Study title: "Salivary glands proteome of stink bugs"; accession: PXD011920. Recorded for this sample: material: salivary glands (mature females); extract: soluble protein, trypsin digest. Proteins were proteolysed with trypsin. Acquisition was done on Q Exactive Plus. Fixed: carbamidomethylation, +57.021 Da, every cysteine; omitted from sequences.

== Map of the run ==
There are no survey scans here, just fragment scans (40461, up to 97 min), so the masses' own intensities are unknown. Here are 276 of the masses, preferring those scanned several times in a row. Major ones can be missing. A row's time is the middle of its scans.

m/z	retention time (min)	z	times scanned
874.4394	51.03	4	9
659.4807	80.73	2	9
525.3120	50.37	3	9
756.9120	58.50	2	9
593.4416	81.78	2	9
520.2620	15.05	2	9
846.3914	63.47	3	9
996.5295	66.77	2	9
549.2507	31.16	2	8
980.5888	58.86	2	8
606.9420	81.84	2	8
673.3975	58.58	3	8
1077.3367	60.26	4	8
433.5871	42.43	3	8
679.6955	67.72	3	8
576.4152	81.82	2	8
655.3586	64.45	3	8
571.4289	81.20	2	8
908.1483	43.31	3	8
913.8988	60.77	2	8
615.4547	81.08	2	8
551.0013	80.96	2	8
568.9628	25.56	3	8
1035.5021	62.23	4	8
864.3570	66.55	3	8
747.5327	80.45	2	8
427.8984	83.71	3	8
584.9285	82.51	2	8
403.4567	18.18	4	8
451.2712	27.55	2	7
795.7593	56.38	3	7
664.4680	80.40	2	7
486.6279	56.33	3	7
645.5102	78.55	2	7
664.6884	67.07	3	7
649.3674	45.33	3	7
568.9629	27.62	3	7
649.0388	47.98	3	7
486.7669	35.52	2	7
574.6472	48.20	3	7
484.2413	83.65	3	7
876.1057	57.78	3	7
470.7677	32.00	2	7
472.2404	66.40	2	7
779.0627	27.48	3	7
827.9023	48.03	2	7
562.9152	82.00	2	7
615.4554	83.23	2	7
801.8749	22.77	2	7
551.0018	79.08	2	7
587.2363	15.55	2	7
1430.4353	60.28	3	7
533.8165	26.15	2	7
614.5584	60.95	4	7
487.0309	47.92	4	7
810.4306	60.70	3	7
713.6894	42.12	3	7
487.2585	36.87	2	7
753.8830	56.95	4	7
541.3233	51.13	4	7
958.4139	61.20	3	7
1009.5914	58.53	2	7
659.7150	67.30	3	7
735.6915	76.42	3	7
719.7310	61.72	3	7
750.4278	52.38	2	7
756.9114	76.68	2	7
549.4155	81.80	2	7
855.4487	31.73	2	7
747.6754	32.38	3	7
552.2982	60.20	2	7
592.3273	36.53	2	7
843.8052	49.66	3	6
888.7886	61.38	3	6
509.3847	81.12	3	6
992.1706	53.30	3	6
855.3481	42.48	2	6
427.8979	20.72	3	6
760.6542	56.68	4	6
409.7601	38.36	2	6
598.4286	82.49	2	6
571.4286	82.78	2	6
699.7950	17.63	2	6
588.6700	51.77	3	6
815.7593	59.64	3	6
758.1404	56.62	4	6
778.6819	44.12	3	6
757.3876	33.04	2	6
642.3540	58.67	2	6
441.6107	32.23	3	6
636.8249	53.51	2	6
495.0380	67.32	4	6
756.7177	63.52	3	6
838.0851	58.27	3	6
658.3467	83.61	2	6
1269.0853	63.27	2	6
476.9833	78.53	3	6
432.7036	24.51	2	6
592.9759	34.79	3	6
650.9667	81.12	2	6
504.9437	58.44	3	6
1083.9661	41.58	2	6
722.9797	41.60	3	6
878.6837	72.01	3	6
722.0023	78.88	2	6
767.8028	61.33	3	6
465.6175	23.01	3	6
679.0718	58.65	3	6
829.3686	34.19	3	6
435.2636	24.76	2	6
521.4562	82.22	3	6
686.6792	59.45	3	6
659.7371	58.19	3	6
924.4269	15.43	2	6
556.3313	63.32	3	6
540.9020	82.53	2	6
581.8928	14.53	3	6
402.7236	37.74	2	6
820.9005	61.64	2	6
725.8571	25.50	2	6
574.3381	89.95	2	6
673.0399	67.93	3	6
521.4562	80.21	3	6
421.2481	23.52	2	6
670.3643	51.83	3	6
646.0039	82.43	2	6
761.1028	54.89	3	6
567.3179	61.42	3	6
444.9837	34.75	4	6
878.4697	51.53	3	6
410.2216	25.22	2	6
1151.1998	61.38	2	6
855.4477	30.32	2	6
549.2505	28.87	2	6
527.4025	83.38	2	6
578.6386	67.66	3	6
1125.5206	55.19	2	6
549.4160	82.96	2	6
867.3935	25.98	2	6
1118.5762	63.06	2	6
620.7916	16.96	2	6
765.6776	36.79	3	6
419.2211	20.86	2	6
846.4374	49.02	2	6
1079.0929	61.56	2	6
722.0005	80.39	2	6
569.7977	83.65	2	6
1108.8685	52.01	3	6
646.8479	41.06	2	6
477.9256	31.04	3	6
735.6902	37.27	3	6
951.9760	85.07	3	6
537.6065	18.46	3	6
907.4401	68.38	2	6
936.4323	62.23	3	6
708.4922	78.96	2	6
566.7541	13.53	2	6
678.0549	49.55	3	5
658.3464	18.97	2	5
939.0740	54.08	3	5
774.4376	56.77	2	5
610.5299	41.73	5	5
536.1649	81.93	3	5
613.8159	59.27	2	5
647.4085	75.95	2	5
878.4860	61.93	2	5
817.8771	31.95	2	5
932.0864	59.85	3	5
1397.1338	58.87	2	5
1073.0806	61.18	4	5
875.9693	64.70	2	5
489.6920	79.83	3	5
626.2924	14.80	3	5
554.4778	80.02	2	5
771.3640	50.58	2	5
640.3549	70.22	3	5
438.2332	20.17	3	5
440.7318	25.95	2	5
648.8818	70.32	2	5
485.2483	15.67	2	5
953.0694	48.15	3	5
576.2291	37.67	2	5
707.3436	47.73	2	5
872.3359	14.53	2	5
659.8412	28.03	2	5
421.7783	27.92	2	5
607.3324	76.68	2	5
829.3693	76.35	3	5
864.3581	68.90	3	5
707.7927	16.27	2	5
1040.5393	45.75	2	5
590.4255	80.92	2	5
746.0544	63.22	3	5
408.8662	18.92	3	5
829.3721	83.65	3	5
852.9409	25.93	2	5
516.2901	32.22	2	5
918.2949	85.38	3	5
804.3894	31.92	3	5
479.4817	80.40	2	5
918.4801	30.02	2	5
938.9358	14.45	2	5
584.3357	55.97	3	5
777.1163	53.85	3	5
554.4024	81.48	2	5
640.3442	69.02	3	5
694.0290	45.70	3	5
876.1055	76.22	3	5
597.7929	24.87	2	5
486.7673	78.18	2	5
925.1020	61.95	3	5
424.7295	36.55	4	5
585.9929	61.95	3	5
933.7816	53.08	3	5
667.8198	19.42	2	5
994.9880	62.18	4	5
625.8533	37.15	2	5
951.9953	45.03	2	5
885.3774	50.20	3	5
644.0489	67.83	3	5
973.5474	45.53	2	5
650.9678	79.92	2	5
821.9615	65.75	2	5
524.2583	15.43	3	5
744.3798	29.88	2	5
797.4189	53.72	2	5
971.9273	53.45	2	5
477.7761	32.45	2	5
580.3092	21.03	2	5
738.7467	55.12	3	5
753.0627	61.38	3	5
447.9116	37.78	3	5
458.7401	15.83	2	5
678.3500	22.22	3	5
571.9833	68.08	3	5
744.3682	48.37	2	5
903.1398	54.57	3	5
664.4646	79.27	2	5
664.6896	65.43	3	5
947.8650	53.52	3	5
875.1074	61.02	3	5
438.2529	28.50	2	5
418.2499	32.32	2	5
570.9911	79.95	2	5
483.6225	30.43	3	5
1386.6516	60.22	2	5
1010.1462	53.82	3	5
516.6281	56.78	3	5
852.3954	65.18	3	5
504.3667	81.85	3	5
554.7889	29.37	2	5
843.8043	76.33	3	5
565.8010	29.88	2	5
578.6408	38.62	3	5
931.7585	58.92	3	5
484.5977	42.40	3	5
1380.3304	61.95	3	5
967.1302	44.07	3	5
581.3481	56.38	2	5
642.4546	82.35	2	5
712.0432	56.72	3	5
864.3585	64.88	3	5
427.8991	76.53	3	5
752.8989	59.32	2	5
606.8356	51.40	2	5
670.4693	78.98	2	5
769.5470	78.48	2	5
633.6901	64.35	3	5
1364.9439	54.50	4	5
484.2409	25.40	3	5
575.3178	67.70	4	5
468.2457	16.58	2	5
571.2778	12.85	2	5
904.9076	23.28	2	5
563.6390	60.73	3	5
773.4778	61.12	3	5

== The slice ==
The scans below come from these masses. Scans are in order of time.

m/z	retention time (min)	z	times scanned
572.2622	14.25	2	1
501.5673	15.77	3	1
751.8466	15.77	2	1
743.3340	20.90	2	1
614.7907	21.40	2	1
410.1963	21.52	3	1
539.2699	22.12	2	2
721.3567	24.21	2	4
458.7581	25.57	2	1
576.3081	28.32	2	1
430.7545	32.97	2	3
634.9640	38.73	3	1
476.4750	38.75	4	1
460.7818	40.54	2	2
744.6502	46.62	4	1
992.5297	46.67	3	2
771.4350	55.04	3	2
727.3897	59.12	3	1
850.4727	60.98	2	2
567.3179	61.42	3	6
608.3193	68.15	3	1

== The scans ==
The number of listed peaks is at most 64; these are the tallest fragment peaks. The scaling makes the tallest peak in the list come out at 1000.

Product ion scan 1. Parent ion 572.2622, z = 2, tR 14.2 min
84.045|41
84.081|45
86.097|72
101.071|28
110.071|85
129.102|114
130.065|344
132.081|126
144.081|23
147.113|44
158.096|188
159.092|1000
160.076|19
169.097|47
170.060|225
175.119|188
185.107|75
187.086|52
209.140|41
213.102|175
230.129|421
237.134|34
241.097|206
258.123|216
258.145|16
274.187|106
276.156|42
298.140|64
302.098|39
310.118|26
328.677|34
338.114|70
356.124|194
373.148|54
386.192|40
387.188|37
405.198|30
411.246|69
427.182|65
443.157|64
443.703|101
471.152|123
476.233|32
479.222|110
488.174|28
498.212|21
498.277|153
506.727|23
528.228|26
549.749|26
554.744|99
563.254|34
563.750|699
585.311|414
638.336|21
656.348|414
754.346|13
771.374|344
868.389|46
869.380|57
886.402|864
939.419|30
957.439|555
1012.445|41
Candidate peptides:
  WADDASSHVR: 99%
Annotation: y1+ +R = 175.119 | y2+ +V = 274.187 | y3+ +H = 411.246 | y4+ +S = 498.277 | y5+ +S = 585.311 | y6+ +A = 656.348 | y6++ = 328.677 | y7+ +D = 771.374 | y7++ = 386.192 | y8+ +D = 886.402 | y8++ = 443.703 | y9+ +A = 957.439 | y9++ = 479.222 | b2+ +WA = 258.123 | b3+ +D = 373.148 | b4+ +D = 488.174 | y6-H2O+ = 638.336 | y7-NH3+ = 754.346 | y8-H2O+ = 868.389 | y8-NH3+ = 869.380 | y9-H2O+ = 939.419 | a2+ = 230.129 | precursor-H2O++ = 563.254 | precursor-NH3++ = 563.750 | int(HV-CO) = 209.140 | int(HV) = 237.134 | int(ADD) = 302.098 | immonium H = 110.071 | immonium W = 159.092

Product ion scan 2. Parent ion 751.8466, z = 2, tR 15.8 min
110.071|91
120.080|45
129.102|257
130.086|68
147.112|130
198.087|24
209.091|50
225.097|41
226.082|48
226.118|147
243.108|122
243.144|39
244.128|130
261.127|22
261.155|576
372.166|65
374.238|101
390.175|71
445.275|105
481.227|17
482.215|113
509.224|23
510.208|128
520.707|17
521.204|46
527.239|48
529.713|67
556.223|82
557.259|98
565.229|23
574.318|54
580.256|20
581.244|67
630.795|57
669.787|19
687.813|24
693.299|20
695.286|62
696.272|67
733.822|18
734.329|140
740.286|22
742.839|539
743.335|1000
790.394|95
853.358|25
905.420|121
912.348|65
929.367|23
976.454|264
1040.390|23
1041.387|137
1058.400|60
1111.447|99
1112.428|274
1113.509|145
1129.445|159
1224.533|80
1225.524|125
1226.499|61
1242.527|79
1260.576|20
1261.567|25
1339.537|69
Candidate peptides:
  QNFHADSEEAINK: 99%
Annotation: y1+ +K = 147.112 | y2+ +N = 261.155 | y3+ +I = 374.238 | y4+ +A = 445.275 | y5+ +E = 574.318 | y7+ +SE = 790.394 | y8+ +D = 905.420 | y9+ +A = 976.454 | y10+ +H = 1113.509 | y10++ = 557.259 | y11+ +F = 1260.576 | y11++ = 630.795 | y12++ +N = 687.813 | b2+ +QN = 243.108 | b3+ +F = 390.175 | b4+ +H = 527.239 | b8+ = 929.367 | b9+ +E = 1058.400 | b9++ = 529.713 | b10+ +A = 1129.445 | b10++ = 565.229 | b11+ +I = 1242.527 | y1-H2O+ = 129.102 | y1-NH3+ = 130.086 | y2-H2O+ = 243.144 | y2-NH3+ = 244.128 | b2-H2O+ = 225.097 | b2-NH3+ = 226.082 | b3-H2O+ = 372.166 | b4-H2O+ = 509.224 | b4-NH3+ = 510.208 | b5-H2O+ = 580.256 | b5-NH3+ = 581.244 | b6-H2O+ = 695.286 | b6-NH3+ = 696.272 | b8-NH3+ = 912.348 | b9-H2O+ = 1040.390 | b9-NH3+ = 1041.387 | b9-H2O++ = 520.707 | b9-NH3++ = 521.204 | b10-H2O+ = 1111.447 | b10-NH3+ = 1112.428 | b10-H2O++ = 556.223 | b11-H2O+ = 1224.533 | b11-NH3+ = 1225.524 | b12-NH3+ = 1339.537 | b12-H2O++ = 669.787 | precursor-H2O++ = 742.839 | precursor-NH3++ = 743.335 | immonium H = 110.071 | immonium F = 120.080

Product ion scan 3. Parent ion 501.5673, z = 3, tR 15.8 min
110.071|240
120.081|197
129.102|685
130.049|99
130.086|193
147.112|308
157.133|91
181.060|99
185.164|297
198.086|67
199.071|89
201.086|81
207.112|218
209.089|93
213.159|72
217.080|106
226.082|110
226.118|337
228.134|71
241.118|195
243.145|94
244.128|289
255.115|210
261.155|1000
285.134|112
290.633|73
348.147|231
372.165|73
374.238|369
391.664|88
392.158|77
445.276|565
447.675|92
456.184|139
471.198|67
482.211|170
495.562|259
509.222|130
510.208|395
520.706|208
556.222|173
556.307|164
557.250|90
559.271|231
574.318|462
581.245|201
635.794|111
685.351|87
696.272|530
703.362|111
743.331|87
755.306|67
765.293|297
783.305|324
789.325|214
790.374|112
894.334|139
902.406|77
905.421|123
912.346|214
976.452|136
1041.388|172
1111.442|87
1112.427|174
Same neutral mass as scan 2, at another charge and at about the same time. Shared peaks include scan 2's y1+, y2+, y3+, y4+, y5+, y8+ and y9+.
Candidate peptides:
  QNFHADSEEAINK: 99%
Annotation: y1+ +K = 147.112 | y2+ +N = 261.155 | y3+ +I = 374.238 | y4+ +A = 445.276 | y5+ +E = 574.318 | y6+ +E = 703.362 | y8+ +DS = 905.421 | y9+ +A = 976.452 | y1-H2O+ = 129.102 | y1-NH3+ = 130.086 | y2-H2O+ = 243.145 | y2-NH3+ = 244.128 | y5-H2O+ = 556.307 | y6-H2O+ = 685.351 | b2-NH3+ = 226.082 | b3-H2O+ = 372.165 | b4-H2O+ = 509.222 | b4-NH3+ = 510.208 | b4-H2O++ = 255.115 | b5-NH3+ = 581.245 | b5-H2O++ = 290.633 | b6-NH3+ = 696.272 | b6-H2O++ = 348.147 | b7-NH3+ = 783.305 | b7-H2O++ = 391.664 | b7-NH3++ = 392.158 | b8-NH3+ = 912.346 | b8-H2O++ = 456.184 | b9-NH3+ = 1041.388 | b9-H2O++ = 520.706 | b10-H2O+ = 1111.442 | b10-NH3+ = 1112.427 | b10-H2O++ = 556.222 | precursor-H2O+++ = 495.562 | int(SE-H2O) = 199.071 | int(EA) = 201.086 | int(SE) = 217.080 | int(IN) = 228.134 | int(FH) = 285.134 | int(FHAD) = 471.198 | immonium H = 110.071 | immonium F = 120.081

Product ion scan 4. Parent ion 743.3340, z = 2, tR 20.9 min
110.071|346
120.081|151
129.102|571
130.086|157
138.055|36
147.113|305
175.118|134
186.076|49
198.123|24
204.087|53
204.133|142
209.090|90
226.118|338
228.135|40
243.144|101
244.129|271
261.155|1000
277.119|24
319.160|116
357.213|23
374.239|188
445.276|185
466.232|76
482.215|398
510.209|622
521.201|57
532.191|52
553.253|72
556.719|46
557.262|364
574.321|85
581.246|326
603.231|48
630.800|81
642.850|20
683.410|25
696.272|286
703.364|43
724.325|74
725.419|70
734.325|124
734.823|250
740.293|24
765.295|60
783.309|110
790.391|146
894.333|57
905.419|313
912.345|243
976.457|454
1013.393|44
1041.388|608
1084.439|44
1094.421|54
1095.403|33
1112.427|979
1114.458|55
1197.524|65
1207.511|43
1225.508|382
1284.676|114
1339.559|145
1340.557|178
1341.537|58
Relative to scan 2, the neutral mass is about 17.03 Da lighter. Shared peaks include that scan's y3+, y4+, y5+, y7+, y8+, y9+, y10++ and y11++. Moved by the same mass, divided by the ion's charge: that scan's b4+ to 510.209, b8+ to 912.345, b9+ to 1041.388, b9++ to 521.201, b10+ to 1112.427.
Candidate peptides:
  [-17.0265]-QNFHADSEEAINK: 99%
Annotation: y1+ +K = 147.113 | y2+ +N = 261.155 | y3+ +I = 374.239 | y4+ +A = 445.276 | y5+ +E = 574.321 | y6+ +E = 703.364 | y7+ +S = 790.391 | y8+ +D = 905.419 | y9+ +A = 976.457 | y10++ +H = 557.262 | y11++ +F = 630.800 | b4+ = 510.209 | b5+ +A = 581.246 | b6+ +D = 696.272 | b7+ +S = 783.309 | b8+ +E = 912.345 | b9+ +E = 1041.388 | b9++ = 521.201 | b10+ +A = 1112.427 | b10++ = 556.719 | b11+ +I = 1225.508 | b12+ +N = 1339.559 | y1-H2O+ = 129.102 | y1-NH3+ = 130.086 | y2-H2O+ = 243.144 | y2-NH3+ = 244.129 | y3-NH3+ = 357.213 | b7-H2O+ = 765.295 | b8-H2O+ = 894.333 | b10-H2O+ = 1094.421 | b10-NH3+ = 1095.403 | b11-H2O+ = 1207.511 | a4+ = 482.215 | a5+ = 553.253 | a9+ = 1013.393 | a10+ = 1084.439 | a11+ = 1197.524 | precursor-H2O++ = 734.325 | precursor-NH3++ = 734.823 | int(IN) = 228.135 | immonium H = 110.071 | immonium F = 120.081 | b12+ M+1 = 1340.557

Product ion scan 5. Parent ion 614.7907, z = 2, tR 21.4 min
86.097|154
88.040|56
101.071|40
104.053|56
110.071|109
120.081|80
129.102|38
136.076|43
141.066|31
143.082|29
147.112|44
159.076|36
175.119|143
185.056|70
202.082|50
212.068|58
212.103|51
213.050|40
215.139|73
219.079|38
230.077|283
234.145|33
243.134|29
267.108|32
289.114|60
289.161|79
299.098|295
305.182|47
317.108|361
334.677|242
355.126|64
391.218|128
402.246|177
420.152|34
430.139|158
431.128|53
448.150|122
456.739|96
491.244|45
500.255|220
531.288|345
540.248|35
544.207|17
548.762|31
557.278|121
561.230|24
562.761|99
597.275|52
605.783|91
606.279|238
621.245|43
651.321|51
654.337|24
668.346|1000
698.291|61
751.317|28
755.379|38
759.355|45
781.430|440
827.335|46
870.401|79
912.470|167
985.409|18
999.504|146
Candidate peptides:
  DNSMIHELNR: 99%
Annotation: y1+ +R = 175.119 | y2+ +N = 289.161 | y3+ +L = 402.246 | y4+ +E = 531.288 | y5+ +H = 668.346 | y5++ = 334.677 | y6+ +I = 781.430 | y6++ = 391.218 | y7+ +M = 912.470 | y7++ = 456.739 | y8+ +S = 999.504 | y8++ = 500.255 | y9++ +N = 557.278 | b2+ +DN = 230.077 | b3+ +S = 317.108 | b4+ +M = 448.150 | b5+ +I = 561.230 | b6+ +H = 698.291 | b7+ +E = 827.335 | y5-NH3+ = 651.321 | y9-NH3++ = 548.762 | b2-H2O+ = 212.068 | b2-NH3+ = 213.050 | b3-H2O+ = 299.098 | b4-H2O+ = 430.139 | b5-NH3+ = 544.207 | a1+ = 88.040 | a2+ = 202.082 | a3+ = 289.114 | a4+ = 420.152 | precursor-H2O++ = 605.783 | precursor-NH3++ = 606.279 | int(EL-CO) = 215.139 | int(SM) = 219.079 | int(EL) = 243.134 | int(HE) = 267.108 | immonium L/I = 86.097 | immonium M = 104.053 | immonium H = 110.071

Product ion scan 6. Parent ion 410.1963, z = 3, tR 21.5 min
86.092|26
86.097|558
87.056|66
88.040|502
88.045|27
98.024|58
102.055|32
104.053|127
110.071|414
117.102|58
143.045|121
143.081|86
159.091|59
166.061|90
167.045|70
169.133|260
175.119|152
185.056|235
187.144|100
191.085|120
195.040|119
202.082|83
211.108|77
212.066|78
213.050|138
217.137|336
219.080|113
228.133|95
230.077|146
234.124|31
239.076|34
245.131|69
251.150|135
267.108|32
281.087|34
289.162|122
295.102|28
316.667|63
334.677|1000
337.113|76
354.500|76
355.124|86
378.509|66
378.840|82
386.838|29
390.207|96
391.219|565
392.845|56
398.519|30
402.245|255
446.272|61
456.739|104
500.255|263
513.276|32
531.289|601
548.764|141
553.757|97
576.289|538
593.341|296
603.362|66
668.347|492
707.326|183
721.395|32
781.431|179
Same neutral mass as scan 5, at another charge and at about the same time. Recurring here: scan 5's y3+, y4+, y5+, y5++, y6+, y6++, y7++ and y8++.
Candidate peptides:
  DNSMIHELNR: 99%
Annotation: y1+ +R = 175.119 | y2+ +N = 289.162 | y3+ +L = 402.245 | y4+ +E = 531.289 | y5+ +H = 668.347 | y5++ = 334.677 | y6+ +I = 781.431 | y6++ = 391.219 | y7++ +M = 456.739 | y8++ +S = 500.255 | b2+ +DN = 230.077 | y4-H2O+ = 513.276 | y9-NH3++ = 548.764 | b2-H2O+ = 212.066 | b2-NH3+ = 213.050 | a1+ = 88.040 | a2+ = 202.082 | int(SM-CO) = 191.085 | int(MI-CO) = 217.137 | int(SM) = 219.080 | int(LN) = 228.133 | int(MI) = 245.131 | int(IH) = 251.150 | int(HE) = 267.108 | immonium L/I = 86.097 | immonium N = 87.056 | immonium E = 102.055 | immonium M = 104.053 | immonium H = 110.071

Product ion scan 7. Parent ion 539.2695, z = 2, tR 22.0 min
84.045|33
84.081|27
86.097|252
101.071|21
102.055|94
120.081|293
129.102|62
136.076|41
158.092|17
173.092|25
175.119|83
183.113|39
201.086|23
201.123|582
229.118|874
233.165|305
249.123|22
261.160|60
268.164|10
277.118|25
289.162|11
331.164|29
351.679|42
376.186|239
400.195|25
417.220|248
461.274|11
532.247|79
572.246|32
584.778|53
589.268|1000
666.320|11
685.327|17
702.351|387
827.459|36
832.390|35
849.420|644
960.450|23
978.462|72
Candidate peptides:
  VEFIGDQNR: 99%
Annotation: y1+ +R = 175.119 | y2+ +N = 289.162 | y3+ +Q = 417.220 | y4+ +D = 532.247 | y5+ +G = 589.268 | y6+ +I = 702.351 | y6++ = 351.679 | y7+ +F = 849.420 | y8+ +E = 978.462 | b2+ +VE = 229.118 | b3+ +F = 376.186 | y1-NH3+ = 158.092 | y3-NH3+ = 400.195 | y5-NH3+ = 572.246 | y6-NH3+ = 685.327 | y7-NH3+ = 832.390 | y8-H2O+ = 960.450 | a2+ = 201.123 | int(FI-CO) = 233.165 | int(EF-CO) = 249.123 | int(FI) = 261.160 | int(EF) = 277.118 | immonium E-H2O = 84.045 | immonium L/I = 86.097 | immonium Q = 101.071 | immonium E = 102.055 | immonium F = 120.081

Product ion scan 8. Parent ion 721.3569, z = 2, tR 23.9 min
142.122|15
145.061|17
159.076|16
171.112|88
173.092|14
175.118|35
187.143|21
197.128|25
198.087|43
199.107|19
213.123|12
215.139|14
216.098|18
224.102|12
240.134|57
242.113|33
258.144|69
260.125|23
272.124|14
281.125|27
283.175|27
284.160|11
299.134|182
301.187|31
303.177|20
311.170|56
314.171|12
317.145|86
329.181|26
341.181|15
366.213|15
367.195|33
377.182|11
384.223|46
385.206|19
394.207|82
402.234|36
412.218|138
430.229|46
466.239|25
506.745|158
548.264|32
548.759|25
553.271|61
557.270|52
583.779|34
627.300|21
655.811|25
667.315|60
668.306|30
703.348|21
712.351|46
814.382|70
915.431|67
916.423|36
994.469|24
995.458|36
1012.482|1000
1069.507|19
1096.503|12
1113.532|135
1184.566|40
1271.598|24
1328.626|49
Candidate peptides:
  AVSATSKDFVM[+15.9949]NR: 80%
Annotation: y1+ +R = 175.118 | y8+ = 1012.482 | y8++ = 506.745 | y9+ +T = 1113.532 | y9++ = 557.270 | y10+ +A = 1184.566 | y11+ +S = 1271.598 | b2+ +AV = 171.112 | b3+ +S = 258.144 | b4+ +A = 329.181 | b5+ +T = 430.229 | y8-H2O+ = 994.469 | y8-NH3+ = 995.458 | y9-NH3+ = 1096.503 | y9-H2O++ = 548.264 | y9-NH3++ = 548.759 | y10-H2O++ = 583.779 | y11-H2O++ = 627.300 | b3-H2O+ = 240.134 | b4-H2O+ = 311.170 | b5-H2O+ = 412.218 | a4+ = 301.187 | a5+ = 402.234 | precursor-H2O++ = 712.351 | int(SA) = 159.076 | int(AT) = 173.092 | int(SAT-H2O) = 242.113 | int(SAT) = 260.125

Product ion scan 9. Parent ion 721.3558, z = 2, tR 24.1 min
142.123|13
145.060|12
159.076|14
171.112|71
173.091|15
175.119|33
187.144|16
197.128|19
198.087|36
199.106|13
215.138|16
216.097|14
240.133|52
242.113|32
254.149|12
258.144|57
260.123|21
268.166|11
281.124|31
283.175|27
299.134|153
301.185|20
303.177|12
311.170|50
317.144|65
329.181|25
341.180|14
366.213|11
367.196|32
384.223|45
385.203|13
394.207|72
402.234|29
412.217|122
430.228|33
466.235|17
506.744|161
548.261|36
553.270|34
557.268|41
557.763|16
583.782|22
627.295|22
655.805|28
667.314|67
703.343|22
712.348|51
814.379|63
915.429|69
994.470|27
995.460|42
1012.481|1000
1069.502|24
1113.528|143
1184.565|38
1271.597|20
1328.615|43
Candidate peptides:
  AVSATSKDFVM[+15.9949]NR: 65%
Annotation: y1+ +R = 175.119 | y8+ = 1012.481 | y8++ = 506.744 | y9+ +T = 1113.528 | y9++ = 557.268 | y10+ +A = 1184.565 | y11+ +S = 1271.597 | b2+ +AV = 171.112 | b3+ +S = 258.144 | b4+ +A = 329.181 | b5+ +T = 430.228 | y8-H2O+ = 994.470 | y8-NH3+ = 995.460 | y9-H2O++ = 548.261 | y10-H2O++ = 583.782 | y11-H2O++ = 627.295 | b3-H2O+ = 240.133 | b4-H2O+ = 311.170 | b5-H2O+ = 412.217 | a4+ = 301.185 | a5+ = 402.234 | precursor-H2O++ = 712.348 | int(SA) = 159.076 | int(AT) = 173.091 | int(SAT-H2O) = 242.113 | int(SAT) = 260.123

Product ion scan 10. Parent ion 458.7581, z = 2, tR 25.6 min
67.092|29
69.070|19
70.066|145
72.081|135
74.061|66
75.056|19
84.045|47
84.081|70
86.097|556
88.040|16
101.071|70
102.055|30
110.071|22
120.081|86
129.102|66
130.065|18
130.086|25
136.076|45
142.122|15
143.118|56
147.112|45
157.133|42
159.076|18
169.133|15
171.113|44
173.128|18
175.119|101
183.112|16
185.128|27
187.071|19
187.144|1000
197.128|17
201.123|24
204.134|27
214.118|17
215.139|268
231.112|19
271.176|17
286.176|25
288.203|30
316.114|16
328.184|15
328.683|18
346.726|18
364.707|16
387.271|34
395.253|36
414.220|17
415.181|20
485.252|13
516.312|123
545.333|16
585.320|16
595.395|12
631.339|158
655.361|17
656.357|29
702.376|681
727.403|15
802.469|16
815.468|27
Candidate peptides:
  TLADQ[+0.9840]VIR: 99%
Annotation: y1+ +R = 175.119 | y2+ +I = 288.203 | y3+ +V = 387.271 | y4+ +Q[+0.9840] = 516.312 | y5+ +D = 631.339 | y6+ +A = 702.376 | y7+ +L = 815.468 | b2+ +TL = 215.139 | b3+ +A = 286.176 | y2-NH3+ = 271.176 | b2-H2O+ = 197.128 | a1+ = 74.061 | a2+ = 187.144 | int(LA-CO) = 157.133 | int(AD-CO) = 159.076 | int(LA) = 185.128 | int(AD) = 187.071 | int(ADQ[+0.9840]) = 316.114 | int(ADQ[+0.9840]V) = 415.181 | immonium V = 72.081 | immonium L/I = 86.097 | immonium D = 88.040

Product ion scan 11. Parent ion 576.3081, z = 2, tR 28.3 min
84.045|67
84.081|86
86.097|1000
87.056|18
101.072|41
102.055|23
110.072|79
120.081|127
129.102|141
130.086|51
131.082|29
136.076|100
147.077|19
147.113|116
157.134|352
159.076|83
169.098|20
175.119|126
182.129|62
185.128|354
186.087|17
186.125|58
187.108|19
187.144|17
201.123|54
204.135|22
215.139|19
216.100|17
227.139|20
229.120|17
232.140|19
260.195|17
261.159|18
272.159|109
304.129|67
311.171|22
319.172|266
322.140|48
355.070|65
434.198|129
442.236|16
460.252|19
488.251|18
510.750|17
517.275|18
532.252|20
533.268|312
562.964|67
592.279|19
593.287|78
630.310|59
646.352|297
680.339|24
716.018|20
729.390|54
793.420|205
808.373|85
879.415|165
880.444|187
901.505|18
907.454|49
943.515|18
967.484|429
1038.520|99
Candidate peptides:
  LASSFIVDGSR: 99%
Annotation: y1+ +R = 175.119 | y3+ +GS = 319.172 | y4+ +D = 434.198 | y5+ +V = 533.268 | y6+ +I = 646.352 | y7+ +F = 793.420 | y8+ +S = 880.444 | y9+ +S = 967.484 | y10+ +A = 1038.520 | b2+ +LA = 185.128 | b3+ +S = 272.159 | b5-H2O+ = 488.251 | a2+ = 157.134 | int(AS-CO) = 131.082 | int(AS) = 159.076 | int(FI) = 261.159 | int(SSF-H2O) = 304.129 | int(SSF) = 322.140 | immonium L/I = 86.097 | immonium F = 120.081

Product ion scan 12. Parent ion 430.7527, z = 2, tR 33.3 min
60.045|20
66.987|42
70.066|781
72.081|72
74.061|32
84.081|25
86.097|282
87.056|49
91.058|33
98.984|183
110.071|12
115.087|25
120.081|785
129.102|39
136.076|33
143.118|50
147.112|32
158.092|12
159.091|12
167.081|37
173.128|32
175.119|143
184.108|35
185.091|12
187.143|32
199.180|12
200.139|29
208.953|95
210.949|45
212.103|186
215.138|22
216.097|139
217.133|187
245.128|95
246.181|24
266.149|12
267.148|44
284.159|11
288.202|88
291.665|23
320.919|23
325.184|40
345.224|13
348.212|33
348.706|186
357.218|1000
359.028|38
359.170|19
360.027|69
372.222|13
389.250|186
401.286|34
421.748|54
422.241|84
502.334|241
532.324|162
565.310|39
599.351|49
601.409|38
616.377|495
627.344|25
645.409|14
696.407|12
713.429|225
Candidate peptides:
  FPNLTIR: 99%
Annotation: y1+ +R = 175.119 | y2+ +I = 288.202 | y3+ +T = 389.250 | y4+ +L = 502.334 | y5+ +N = 616.377 | y6+ +P = 713.429 | y6++ = 357.218 | b2+ +FP = 245.128 | b3+ +N = 359.170 | y1-NH3+ = 158.092 | y3-NH3+ = 372.222 | y5-NH3+ = 599.351 | y6-NH3+ = 696.407 | y6-H2O++ = 348.212 | y6-NH3++ = 348.706 | a2+ = 217.133 | precursor-H2O++ = 421.748 | precursor-NH3++ = 422.241 | int(PN-CO) = 184.108 | int(LT-CO) = 187.143 | int(PN) = 212.103 | int(LT) = 215.138 | int(PNL) = 325.184 | immonium P = 70.066 | immonium T = 74.061 | immonium L/I = 86.097 | immonium N = 87.056 | immonium F = 120.081

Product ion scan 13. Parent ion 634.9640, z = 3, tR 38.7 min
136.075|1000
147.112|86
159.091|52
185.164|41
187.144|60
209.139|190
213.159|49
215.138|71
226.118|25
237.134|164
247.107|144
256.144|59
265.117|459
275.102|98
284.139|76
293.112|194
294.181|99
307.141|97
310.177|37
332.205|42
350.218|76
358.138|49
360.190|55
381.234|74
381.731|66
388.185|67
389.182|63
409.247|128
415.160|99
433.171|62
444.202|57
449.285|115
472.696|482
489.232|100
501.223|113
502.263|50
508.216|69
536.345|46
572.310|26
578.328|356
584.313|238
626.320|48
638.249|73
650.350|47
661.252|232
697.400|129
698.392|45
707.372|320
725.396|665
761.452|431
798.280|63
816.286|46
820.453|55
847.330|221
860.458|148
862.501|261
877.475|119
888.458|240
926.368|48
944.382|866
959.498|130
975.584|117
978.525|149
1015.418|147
Candidate peptides:
  HVLVEFYAPWCGHCK: 99%
Annotation: y1+ +K = 147.112 | y2+ +C = 307.141 | y3+ +H = 444.202 | y4+ +G = 501.223 | y5+ +C = 661.252 | y6+ +W = 847.330 | y7+ +P = 944.382 | y7++ = 472.696 | y8+ +A = 1015.418 | y8++ = 508.216 | b2+ +HV = 237.134 | b3+ +L = 350.218 | b4+ +V = 449.285 | b5+ +E = 578.328 | b6+ +F = 725.396 | b7+ +Y = 888.458 | b8+ +A = 959.498 | b3-H2O+ = 332.205 | a2+ = 209.139 | a6+ = 697.400 | a7+ = 860.458 | int(VL-CO) = 185.164 | int(VL) = 213.159 | int(PW-CO) = 256.144 | int(PW) = 284.139 | int(PWCGH) = 638.249 | int(PWCGHC) = 798.280 | immonium Y = 136.075 | immonium W = 159.091
Likely also present: EYITPQYLLK [z=2] - b2+ = 293.112 | y4+ = 536.345 | y6+ = 761.452 | y7+ = 862.501 | y8+ = 975.584

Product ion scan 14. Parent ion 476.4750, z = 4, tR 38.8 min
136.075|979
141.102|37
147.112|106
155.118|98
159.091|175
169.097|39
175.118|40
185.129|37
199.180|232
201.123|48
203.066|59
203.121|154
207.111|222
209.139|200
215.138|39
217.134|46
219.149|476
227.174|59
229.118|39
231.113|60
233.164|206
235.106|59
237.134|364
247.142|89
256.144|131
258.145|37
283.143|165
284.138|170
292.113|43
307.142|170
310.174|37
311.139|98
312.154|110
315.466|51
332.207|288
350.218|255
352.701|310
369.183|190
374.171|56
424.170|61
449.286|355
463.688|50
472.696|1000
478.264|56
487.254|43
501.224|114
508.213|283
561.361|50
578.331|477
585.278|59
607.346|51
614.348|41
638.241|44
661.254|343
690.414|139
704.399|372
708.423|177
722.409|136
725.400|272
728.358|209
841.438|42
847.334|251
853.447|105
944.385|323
Same neutral mass as scan 13, in a different charge state and at about the same time. Shared peaks include that scan's y1+, y2+, y4+, y5+, y6+, y7+, y7++ and y8++.
Candidate peptides:
  HVLVEFYAPWCGHCK: 99%
Annotation: y1+ +K = 147.112 | y2+ +C = 307.142 | y4+ +GH = 501.224 | y5+ +C = 661.254 | y6+ +W = 847.334 | y6++ = 424.170 | y7+ +P = 944.385 | y7++ = 472.696 | y7+++ = 315.466 | y8++ +A = 508.213 | b2+ +HV = 237.134 | b3+ +L = 350.218 | b4+ +V = 449.286 | b5+ +E = 578.331 | b6+ +F = 725.400 | b3-H2O+ = 332.207 | a2+ = 209.139 | int(AP-CO) = 141.102 | int(AP) = 169.097 | int(VE-CO) = 201.123 | int(YA-CO) = 207.111 | int(VE) = 229.118 | int(YA) = 235.106 | int(PW-CO) = 256.144 | int(FY-CO) = 283.143 | int(PW) = 284.138 | int(FY) = 311.139 | immonium Y = 136.075 | immonium W = 159.091

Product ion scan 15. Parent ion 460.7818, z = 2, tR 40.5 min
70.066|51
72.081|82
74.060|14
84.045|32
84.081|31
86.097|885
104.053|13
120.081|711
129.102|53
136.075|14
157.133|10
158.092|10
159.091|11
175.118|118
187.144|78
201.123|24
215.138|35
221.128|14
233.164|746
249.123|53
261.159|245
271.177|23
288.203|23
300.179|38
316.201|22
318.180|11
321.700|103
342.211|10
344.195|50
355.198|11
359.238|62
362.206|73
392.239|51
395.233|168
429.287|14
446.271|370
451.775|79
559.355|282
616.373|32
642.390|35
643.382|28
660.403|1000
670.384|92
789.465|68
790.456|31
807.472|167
Candidate peptides:
  LFTLSALR: 99%
Annotation: y1+ +R = 175.118 | y2+ +L = 288.203 | y3+ +A = 359.238 | y4+ +S = 446.271 | y5+ +L = 559.355 | y6+ +T = 660.403 | y7+ +F = 807.472 | b2+ +LF = 261.159 | b3+ +T = 362.206 | y1-NH3+ = 158.092 | y2-NH3+ = 271.177 | y3-NH3+ = 342.211 | y6-H2O+ = 642.390 | y6-NH3+ = 643.382 | y6-H2O++ = 321.700 | y7-H2O+ = 789.465 | y7-H2O++ = 395.233 | b3-H2O+ = 344.195 | a2+ = 233.164 | precursor-H2O++ = 451.775 | int(TL-CO) = 187.144 | int(LS) = 201.123 | int(TL) = 215.138 | int(FT-CO) = 221.128 | int(FT) = 249.123 | immonium T = 74.060 | immonium L/I = 86.097 | immonium F = 120.081

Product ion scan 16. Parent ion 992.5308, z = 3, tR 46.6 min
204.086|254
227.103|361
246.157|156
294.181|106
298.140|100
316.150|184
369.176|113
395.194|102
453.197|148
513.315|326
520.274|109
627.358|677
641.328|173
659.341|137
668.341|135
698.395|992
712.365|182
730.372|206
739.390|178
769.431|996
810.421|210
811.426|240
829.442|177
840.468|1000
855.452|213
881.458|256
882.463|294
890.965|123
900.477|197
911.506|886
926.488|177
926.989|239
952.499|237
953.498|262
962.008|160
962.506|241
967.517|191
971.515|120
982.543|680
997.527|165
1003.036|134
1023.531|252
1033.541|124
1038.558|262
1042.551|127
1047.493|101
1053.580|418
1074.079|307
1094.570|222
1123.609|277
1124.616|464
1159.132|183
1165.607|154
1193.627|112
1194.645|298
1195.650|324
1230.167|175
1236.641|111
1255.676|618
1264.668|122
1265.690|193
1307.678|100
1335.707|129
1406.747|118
Candidate peptides:
  SSISAAAAAVAAAGRPTANAAAAAAAAAANPAVAR: 99%
Annotation: y2+ +AR = 246.157 | y5+ +PAV = 513.315 | y6+ +N = 627.358 | y7+ +A = 698.395 | y8+ +A = 769.431 | y9+ +A = 840.468 | y10+ +A = 911.506 | y11+ +A = 982.543 | y12+ +A = 1053.580 | y13+ +A = 1124.616 | y14+ +A = 1195.650 | y22++ = 967.517 | y23++ +A = 1003.036 | y24++ +A = 1038.558 | y25++ +A = 1074.079 | y26++ +V = 1123.609 | y27++ +A = 1159.132 | y28++ +A = 1194.645 | y29++ +A = 1230.167 | y30++ +A = 1265.690 | b8+ = 659.341 | b9+ +A = 730.372 | b10+ +V = 829.442 | b11+ +A = 900.477 | b12+ +A = 971.515 | b13+ +A = 1042.551 | b15+ +GR = 1255.676 | b20++ = 855.452 | b21++ +A = 890.965 | b22++ +A = 926.488 | b23++ +A = 962.008 | b24++ +A = 997.527 | b8-H2O+ = 641.328 | b9-H2O+ = 712.365 | b10-H2O+ = 811.426 | b11-H2O+ = 882.463 | b12-H2O+ = 953.498 | b16-NH3+ = 1335.707 | b32-NH3++ = 1307.678 | b22++ M+1 = 926.989 | b23++ M+1 = 962.506

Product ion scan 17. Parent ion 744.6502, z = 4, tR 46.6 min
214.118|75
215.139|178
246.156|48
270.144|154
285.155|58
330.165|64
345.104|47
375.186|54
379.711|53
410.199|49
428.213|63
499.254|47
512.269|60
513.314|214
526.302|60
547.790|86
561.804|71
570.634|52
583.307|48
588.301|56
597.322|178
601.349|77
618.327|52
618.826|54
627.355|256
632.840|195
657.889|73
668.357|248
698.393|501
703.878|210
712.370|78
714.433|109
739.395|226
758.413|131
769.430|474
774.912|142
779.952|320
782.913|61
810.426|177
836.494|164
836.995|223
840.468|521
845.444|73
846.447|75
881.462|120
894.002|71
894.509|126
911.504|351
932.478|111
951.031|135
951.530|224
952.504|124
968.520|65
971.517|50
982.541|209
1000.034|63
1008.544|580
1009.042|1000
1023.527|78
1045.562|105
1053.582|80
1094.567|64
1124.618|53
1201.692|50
Same neutral mass as scan 16, in a different charge state and at about the same time. The peaks in common include scan 16's y6+, y7+, y8+, y9+, y10+, y11+, y12+ and y13+.
Candidate peptides:
  SSISAAAAAVAAAGRPTANAAAAAAAAAANPAVAR: 90%
Annotation: y2+ +AR = 246.156 | y5+ +PAV = 513.314 | y6+ +N = 627.355 | y7+ +A = 698.393 | y8+ +A = 769.430 | y9+ +A = 840.468 | y10+ +A = 911.504 | y11+ +A = 982.541 | y12+ +A = 1053.582 | y13+ +A = 1124.618 | b4+ = 375.186 | b7+ +AAA = 588.301 | b12+ = 971.517 | b3-H2O+ = 270.144 | b5-H2O+ = 428.213 | b6-H2O+ = 499.254 | b16-NH3++ = 668.357 | b20-H2O++ = 846.447 | int(AAA) = 214.118 | int(AAAA) = 285.155

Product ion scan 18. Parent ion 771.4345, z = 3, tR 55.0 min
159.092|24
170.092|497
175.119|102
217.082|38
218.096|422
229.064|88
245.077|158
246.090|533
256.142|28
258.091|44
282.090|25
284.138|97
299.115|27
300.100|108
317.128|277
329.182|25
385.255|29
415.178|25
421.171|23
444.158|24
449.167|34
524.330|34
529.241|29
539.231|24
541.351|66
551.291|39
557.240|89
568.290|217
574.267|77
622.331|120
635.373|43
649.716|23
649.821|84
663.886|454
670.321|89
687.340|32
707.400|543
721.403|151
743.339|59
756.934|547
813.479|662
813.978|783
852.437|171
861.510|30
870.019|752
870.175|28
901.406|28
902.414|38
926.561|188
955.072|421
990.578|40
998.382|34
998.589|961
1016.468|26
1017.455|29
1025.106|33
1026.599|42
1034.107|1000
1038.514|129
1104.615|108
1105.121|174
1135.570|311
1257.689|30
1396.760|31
Candidate peptides: no peptide assigned

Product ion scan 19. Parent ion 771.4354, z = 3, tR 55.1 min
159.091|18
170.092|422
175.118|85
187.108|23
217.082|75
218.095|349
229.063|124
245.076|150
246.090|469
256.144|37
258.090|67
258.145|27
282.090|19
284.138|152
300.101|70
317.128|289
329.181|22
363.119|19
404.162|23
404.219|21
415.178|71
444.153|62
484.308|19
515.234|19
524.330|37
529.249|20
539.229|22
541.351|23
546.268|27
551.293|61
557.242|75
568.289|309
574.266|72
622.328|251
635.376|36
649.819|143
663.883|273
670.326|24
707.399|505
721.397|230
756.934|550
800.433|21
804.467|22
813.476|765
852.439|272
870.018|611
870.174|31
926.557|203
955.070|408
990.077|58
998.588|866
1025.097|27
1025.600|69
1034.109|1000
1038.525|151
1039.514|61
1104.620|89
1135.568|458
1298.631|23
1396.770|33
Candidate peptides: unassigned

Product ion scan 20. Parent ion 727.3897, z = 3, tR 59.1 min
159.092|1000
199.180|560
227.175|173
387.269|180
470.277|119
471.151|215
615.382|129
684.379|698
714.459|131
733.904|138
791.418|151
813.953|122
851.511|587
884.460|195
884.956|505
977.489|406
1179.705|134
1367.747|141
Candidate peptides:
  LLWGEDVGMNTIHVIDLVR: 99%
Annotation: y3+ +LVR = 387.269 | y5+ +ID = 615.382 | y6+ +V = 714.459 | y7+ +H = 851.511 | y10+ +NTI = 1179.705 | y12+ +GM = 1367.747 | y12++ = 684.379 | y13++ +V = 733.904 | y14++ +D = 791.418 | y16++ +GE = 884.460 | y17++ +W = 977.489 | b2+ +LL = 227.175 | b4+ +WG = 470.277 | a2+ = 199.180 | immonium W = 159.092

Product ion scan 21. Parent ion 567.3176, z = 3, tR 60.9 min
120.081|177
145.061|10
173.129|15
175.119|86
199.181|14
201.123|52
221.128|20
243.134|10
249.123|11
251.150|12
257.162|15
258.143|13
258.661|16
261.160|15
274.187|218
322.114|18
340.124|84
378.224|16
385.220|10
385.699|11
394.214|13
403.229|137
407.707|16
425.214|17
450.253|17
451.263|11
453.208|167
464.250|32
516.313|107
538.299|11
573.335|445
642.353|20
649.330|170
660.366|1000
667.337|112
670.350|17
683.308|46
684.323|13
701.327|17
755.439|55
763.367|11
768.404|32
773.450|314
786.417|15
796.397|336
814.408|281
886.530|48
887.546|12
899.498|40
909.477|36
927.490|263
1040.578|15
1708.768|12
Candidate peptides:
  DSHLITFLLSGIEVR: 99%
Annotation: y1+ +R = 175.119 | y2+ +V = 274.187 | y3+ +E = 403.229 | y4+ +I = 516.313 | y4++ = 258.661 | y5+ +G = 573.335 | y6+ +S = 660.366 | y7+ +L = 773.450 | y8+ +L = 886.530 | b3+ +DSH = 340.124 | b4+ +L = 453.208 | b6+ +IT = 667.337 | b7+ +F = 814.408 | b7++ = 407.707 | b8+ +L = 927.490 | b8++ = 464.250 | b9+ +L = 1040.578 | y2-NH3+ = 257.162 | y3-H2O+ = 385.220 | y6-H2O+ = 642.353 | y7-H2O+ = 755.439 | y7-H2O++ = 378.224 | b3-H2O+ = 322.114 | b6-H2O+ = 649.330 | b7-H2O+ = 796.397 | b8-H2O+ = 909.477 | a4+ = 425.214 | a7+ = 786.417 | a8+ = 899.498 | int(SG) = 145.061 | int(LS-CO) = 173.129 | int(LS) = 201.123 | int(TF-CO) = 221.128 | int(IE) = 243.134 | int(TF) = 249.123 | int(HL) = 251.150 | int(LSG) = 258.143 | int(FL) = 261.160 | int(SHLI) = 451.263 | immonium F = 120.081

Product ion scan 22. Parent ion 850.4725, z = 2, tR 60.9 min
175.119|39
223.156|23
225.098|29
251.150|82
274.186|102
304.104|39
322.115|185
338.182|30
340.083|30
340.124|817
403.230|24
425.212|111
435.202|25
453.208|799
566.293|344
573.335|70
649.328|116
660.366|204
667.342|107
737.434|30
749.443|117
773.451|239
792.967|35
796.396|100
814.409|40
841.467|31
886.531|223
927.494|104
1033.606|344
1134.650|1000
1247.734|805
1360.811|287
Same neutral mass as scan 21, at another charge and at about the same time. The peaks in common include that scan's b8+, y1+, y2+, y3+, y5+, y6+, y7+ and y8+.
Candidate peptides:
  DSHLITFLLSGIEVR: 99%
Annotation: y1+ +R = 175.119 | y2+ +V = 274.186 | y3+ +E = 403.230 | y5+ +GI = 573.335 | y6+ +S = 660.366 | y7+ +L = 773.451 | y8+ +L = 886.531 | y9+ +F = 1033.606 | y10+ +T = 1134.650 | y11+ +I = 1247.734 | y12+ +L = 1360.811 | y13++ +H = 749.443 | b3+ +DSH = 340.124 | b4+ +L = 453.208 | b5+ +I = 566.293 | b6+ +T = 667.342 | b7+ +F = 814.409 | b8+ +L = 927.494 | b3-H2O+ = 322.115 | b4-H2O+ = 435.202 | b6-H2O+ = 649.328 | b7-H2O+ = 796.396 | a4+ = 425.212 | precursor-H2O++ = 841.467 | int(HL-CO) = 223.156 | int(SH) = 225.098 | int(HL) = 251.150 | int(SHL) = 338.182

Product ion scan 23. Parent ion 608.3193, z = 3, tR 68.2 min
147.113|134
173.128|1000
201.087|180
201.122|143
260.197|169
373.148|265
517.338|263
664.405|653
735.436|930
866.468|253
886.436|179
Candidate peptides:
  TVDWALAEAMAFGSLLK: 99%
Annotation: y1+ +K = 147.113 | y2+ +L = 260.197 | y5+ +GSL = 517.338 | y6+ +F = 664.405 | y7+ +A = 735.436 | y8+ +M = 866.468 | b2+ +TV = 201.122 | b8+ = 886.436 | a2+ = 173.128 | int(AE) = 201.087 | int(DWA) = 373.148

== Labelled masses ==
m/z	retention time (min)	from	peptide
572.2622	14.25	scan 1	WADDASSHVR
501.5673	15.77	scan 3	QNFHADSEEAINK
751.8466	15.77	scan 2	QNFHADSEEAINK
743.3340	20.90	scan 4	[-17.0265]-QNFHADSEEAINK
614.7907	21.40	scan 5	DNSMIHELNR
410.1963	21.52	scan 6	DNSMIHELNR
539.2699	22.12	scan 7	VEFIGDQNR
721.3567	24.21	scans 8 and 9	AVSATSKDFVM[+15.9949]NR (uncertain)
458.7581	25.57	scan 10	TLADQ[+0.9840]VIR
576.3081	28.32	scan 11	LASSFIVDGSR
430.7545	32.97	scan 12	FPNLTIR
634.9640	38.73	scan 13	HVLVEFYAPWCGHCK
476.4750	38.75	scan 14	HVLVEFYAPWCGHCK
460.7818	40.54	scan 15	LFTLSALR
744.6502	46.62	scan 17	SSISAAAAAVAAAGRPTANAAAAAAAAAANPAVAR
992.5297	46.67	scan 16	SSISAAAAAVAAAGRPTANAAAAAAAAAANPAVAR
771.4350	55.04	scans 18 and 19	not assigned
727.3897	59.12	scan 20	LLWGEDVGMNTIHVIDLVR
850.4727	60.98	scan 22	DSHLITFLLSGIEVR
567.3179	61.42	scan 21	DSHLITFLLSGIEVR
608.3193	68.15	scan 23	TVDWALAEAMAFGSLLK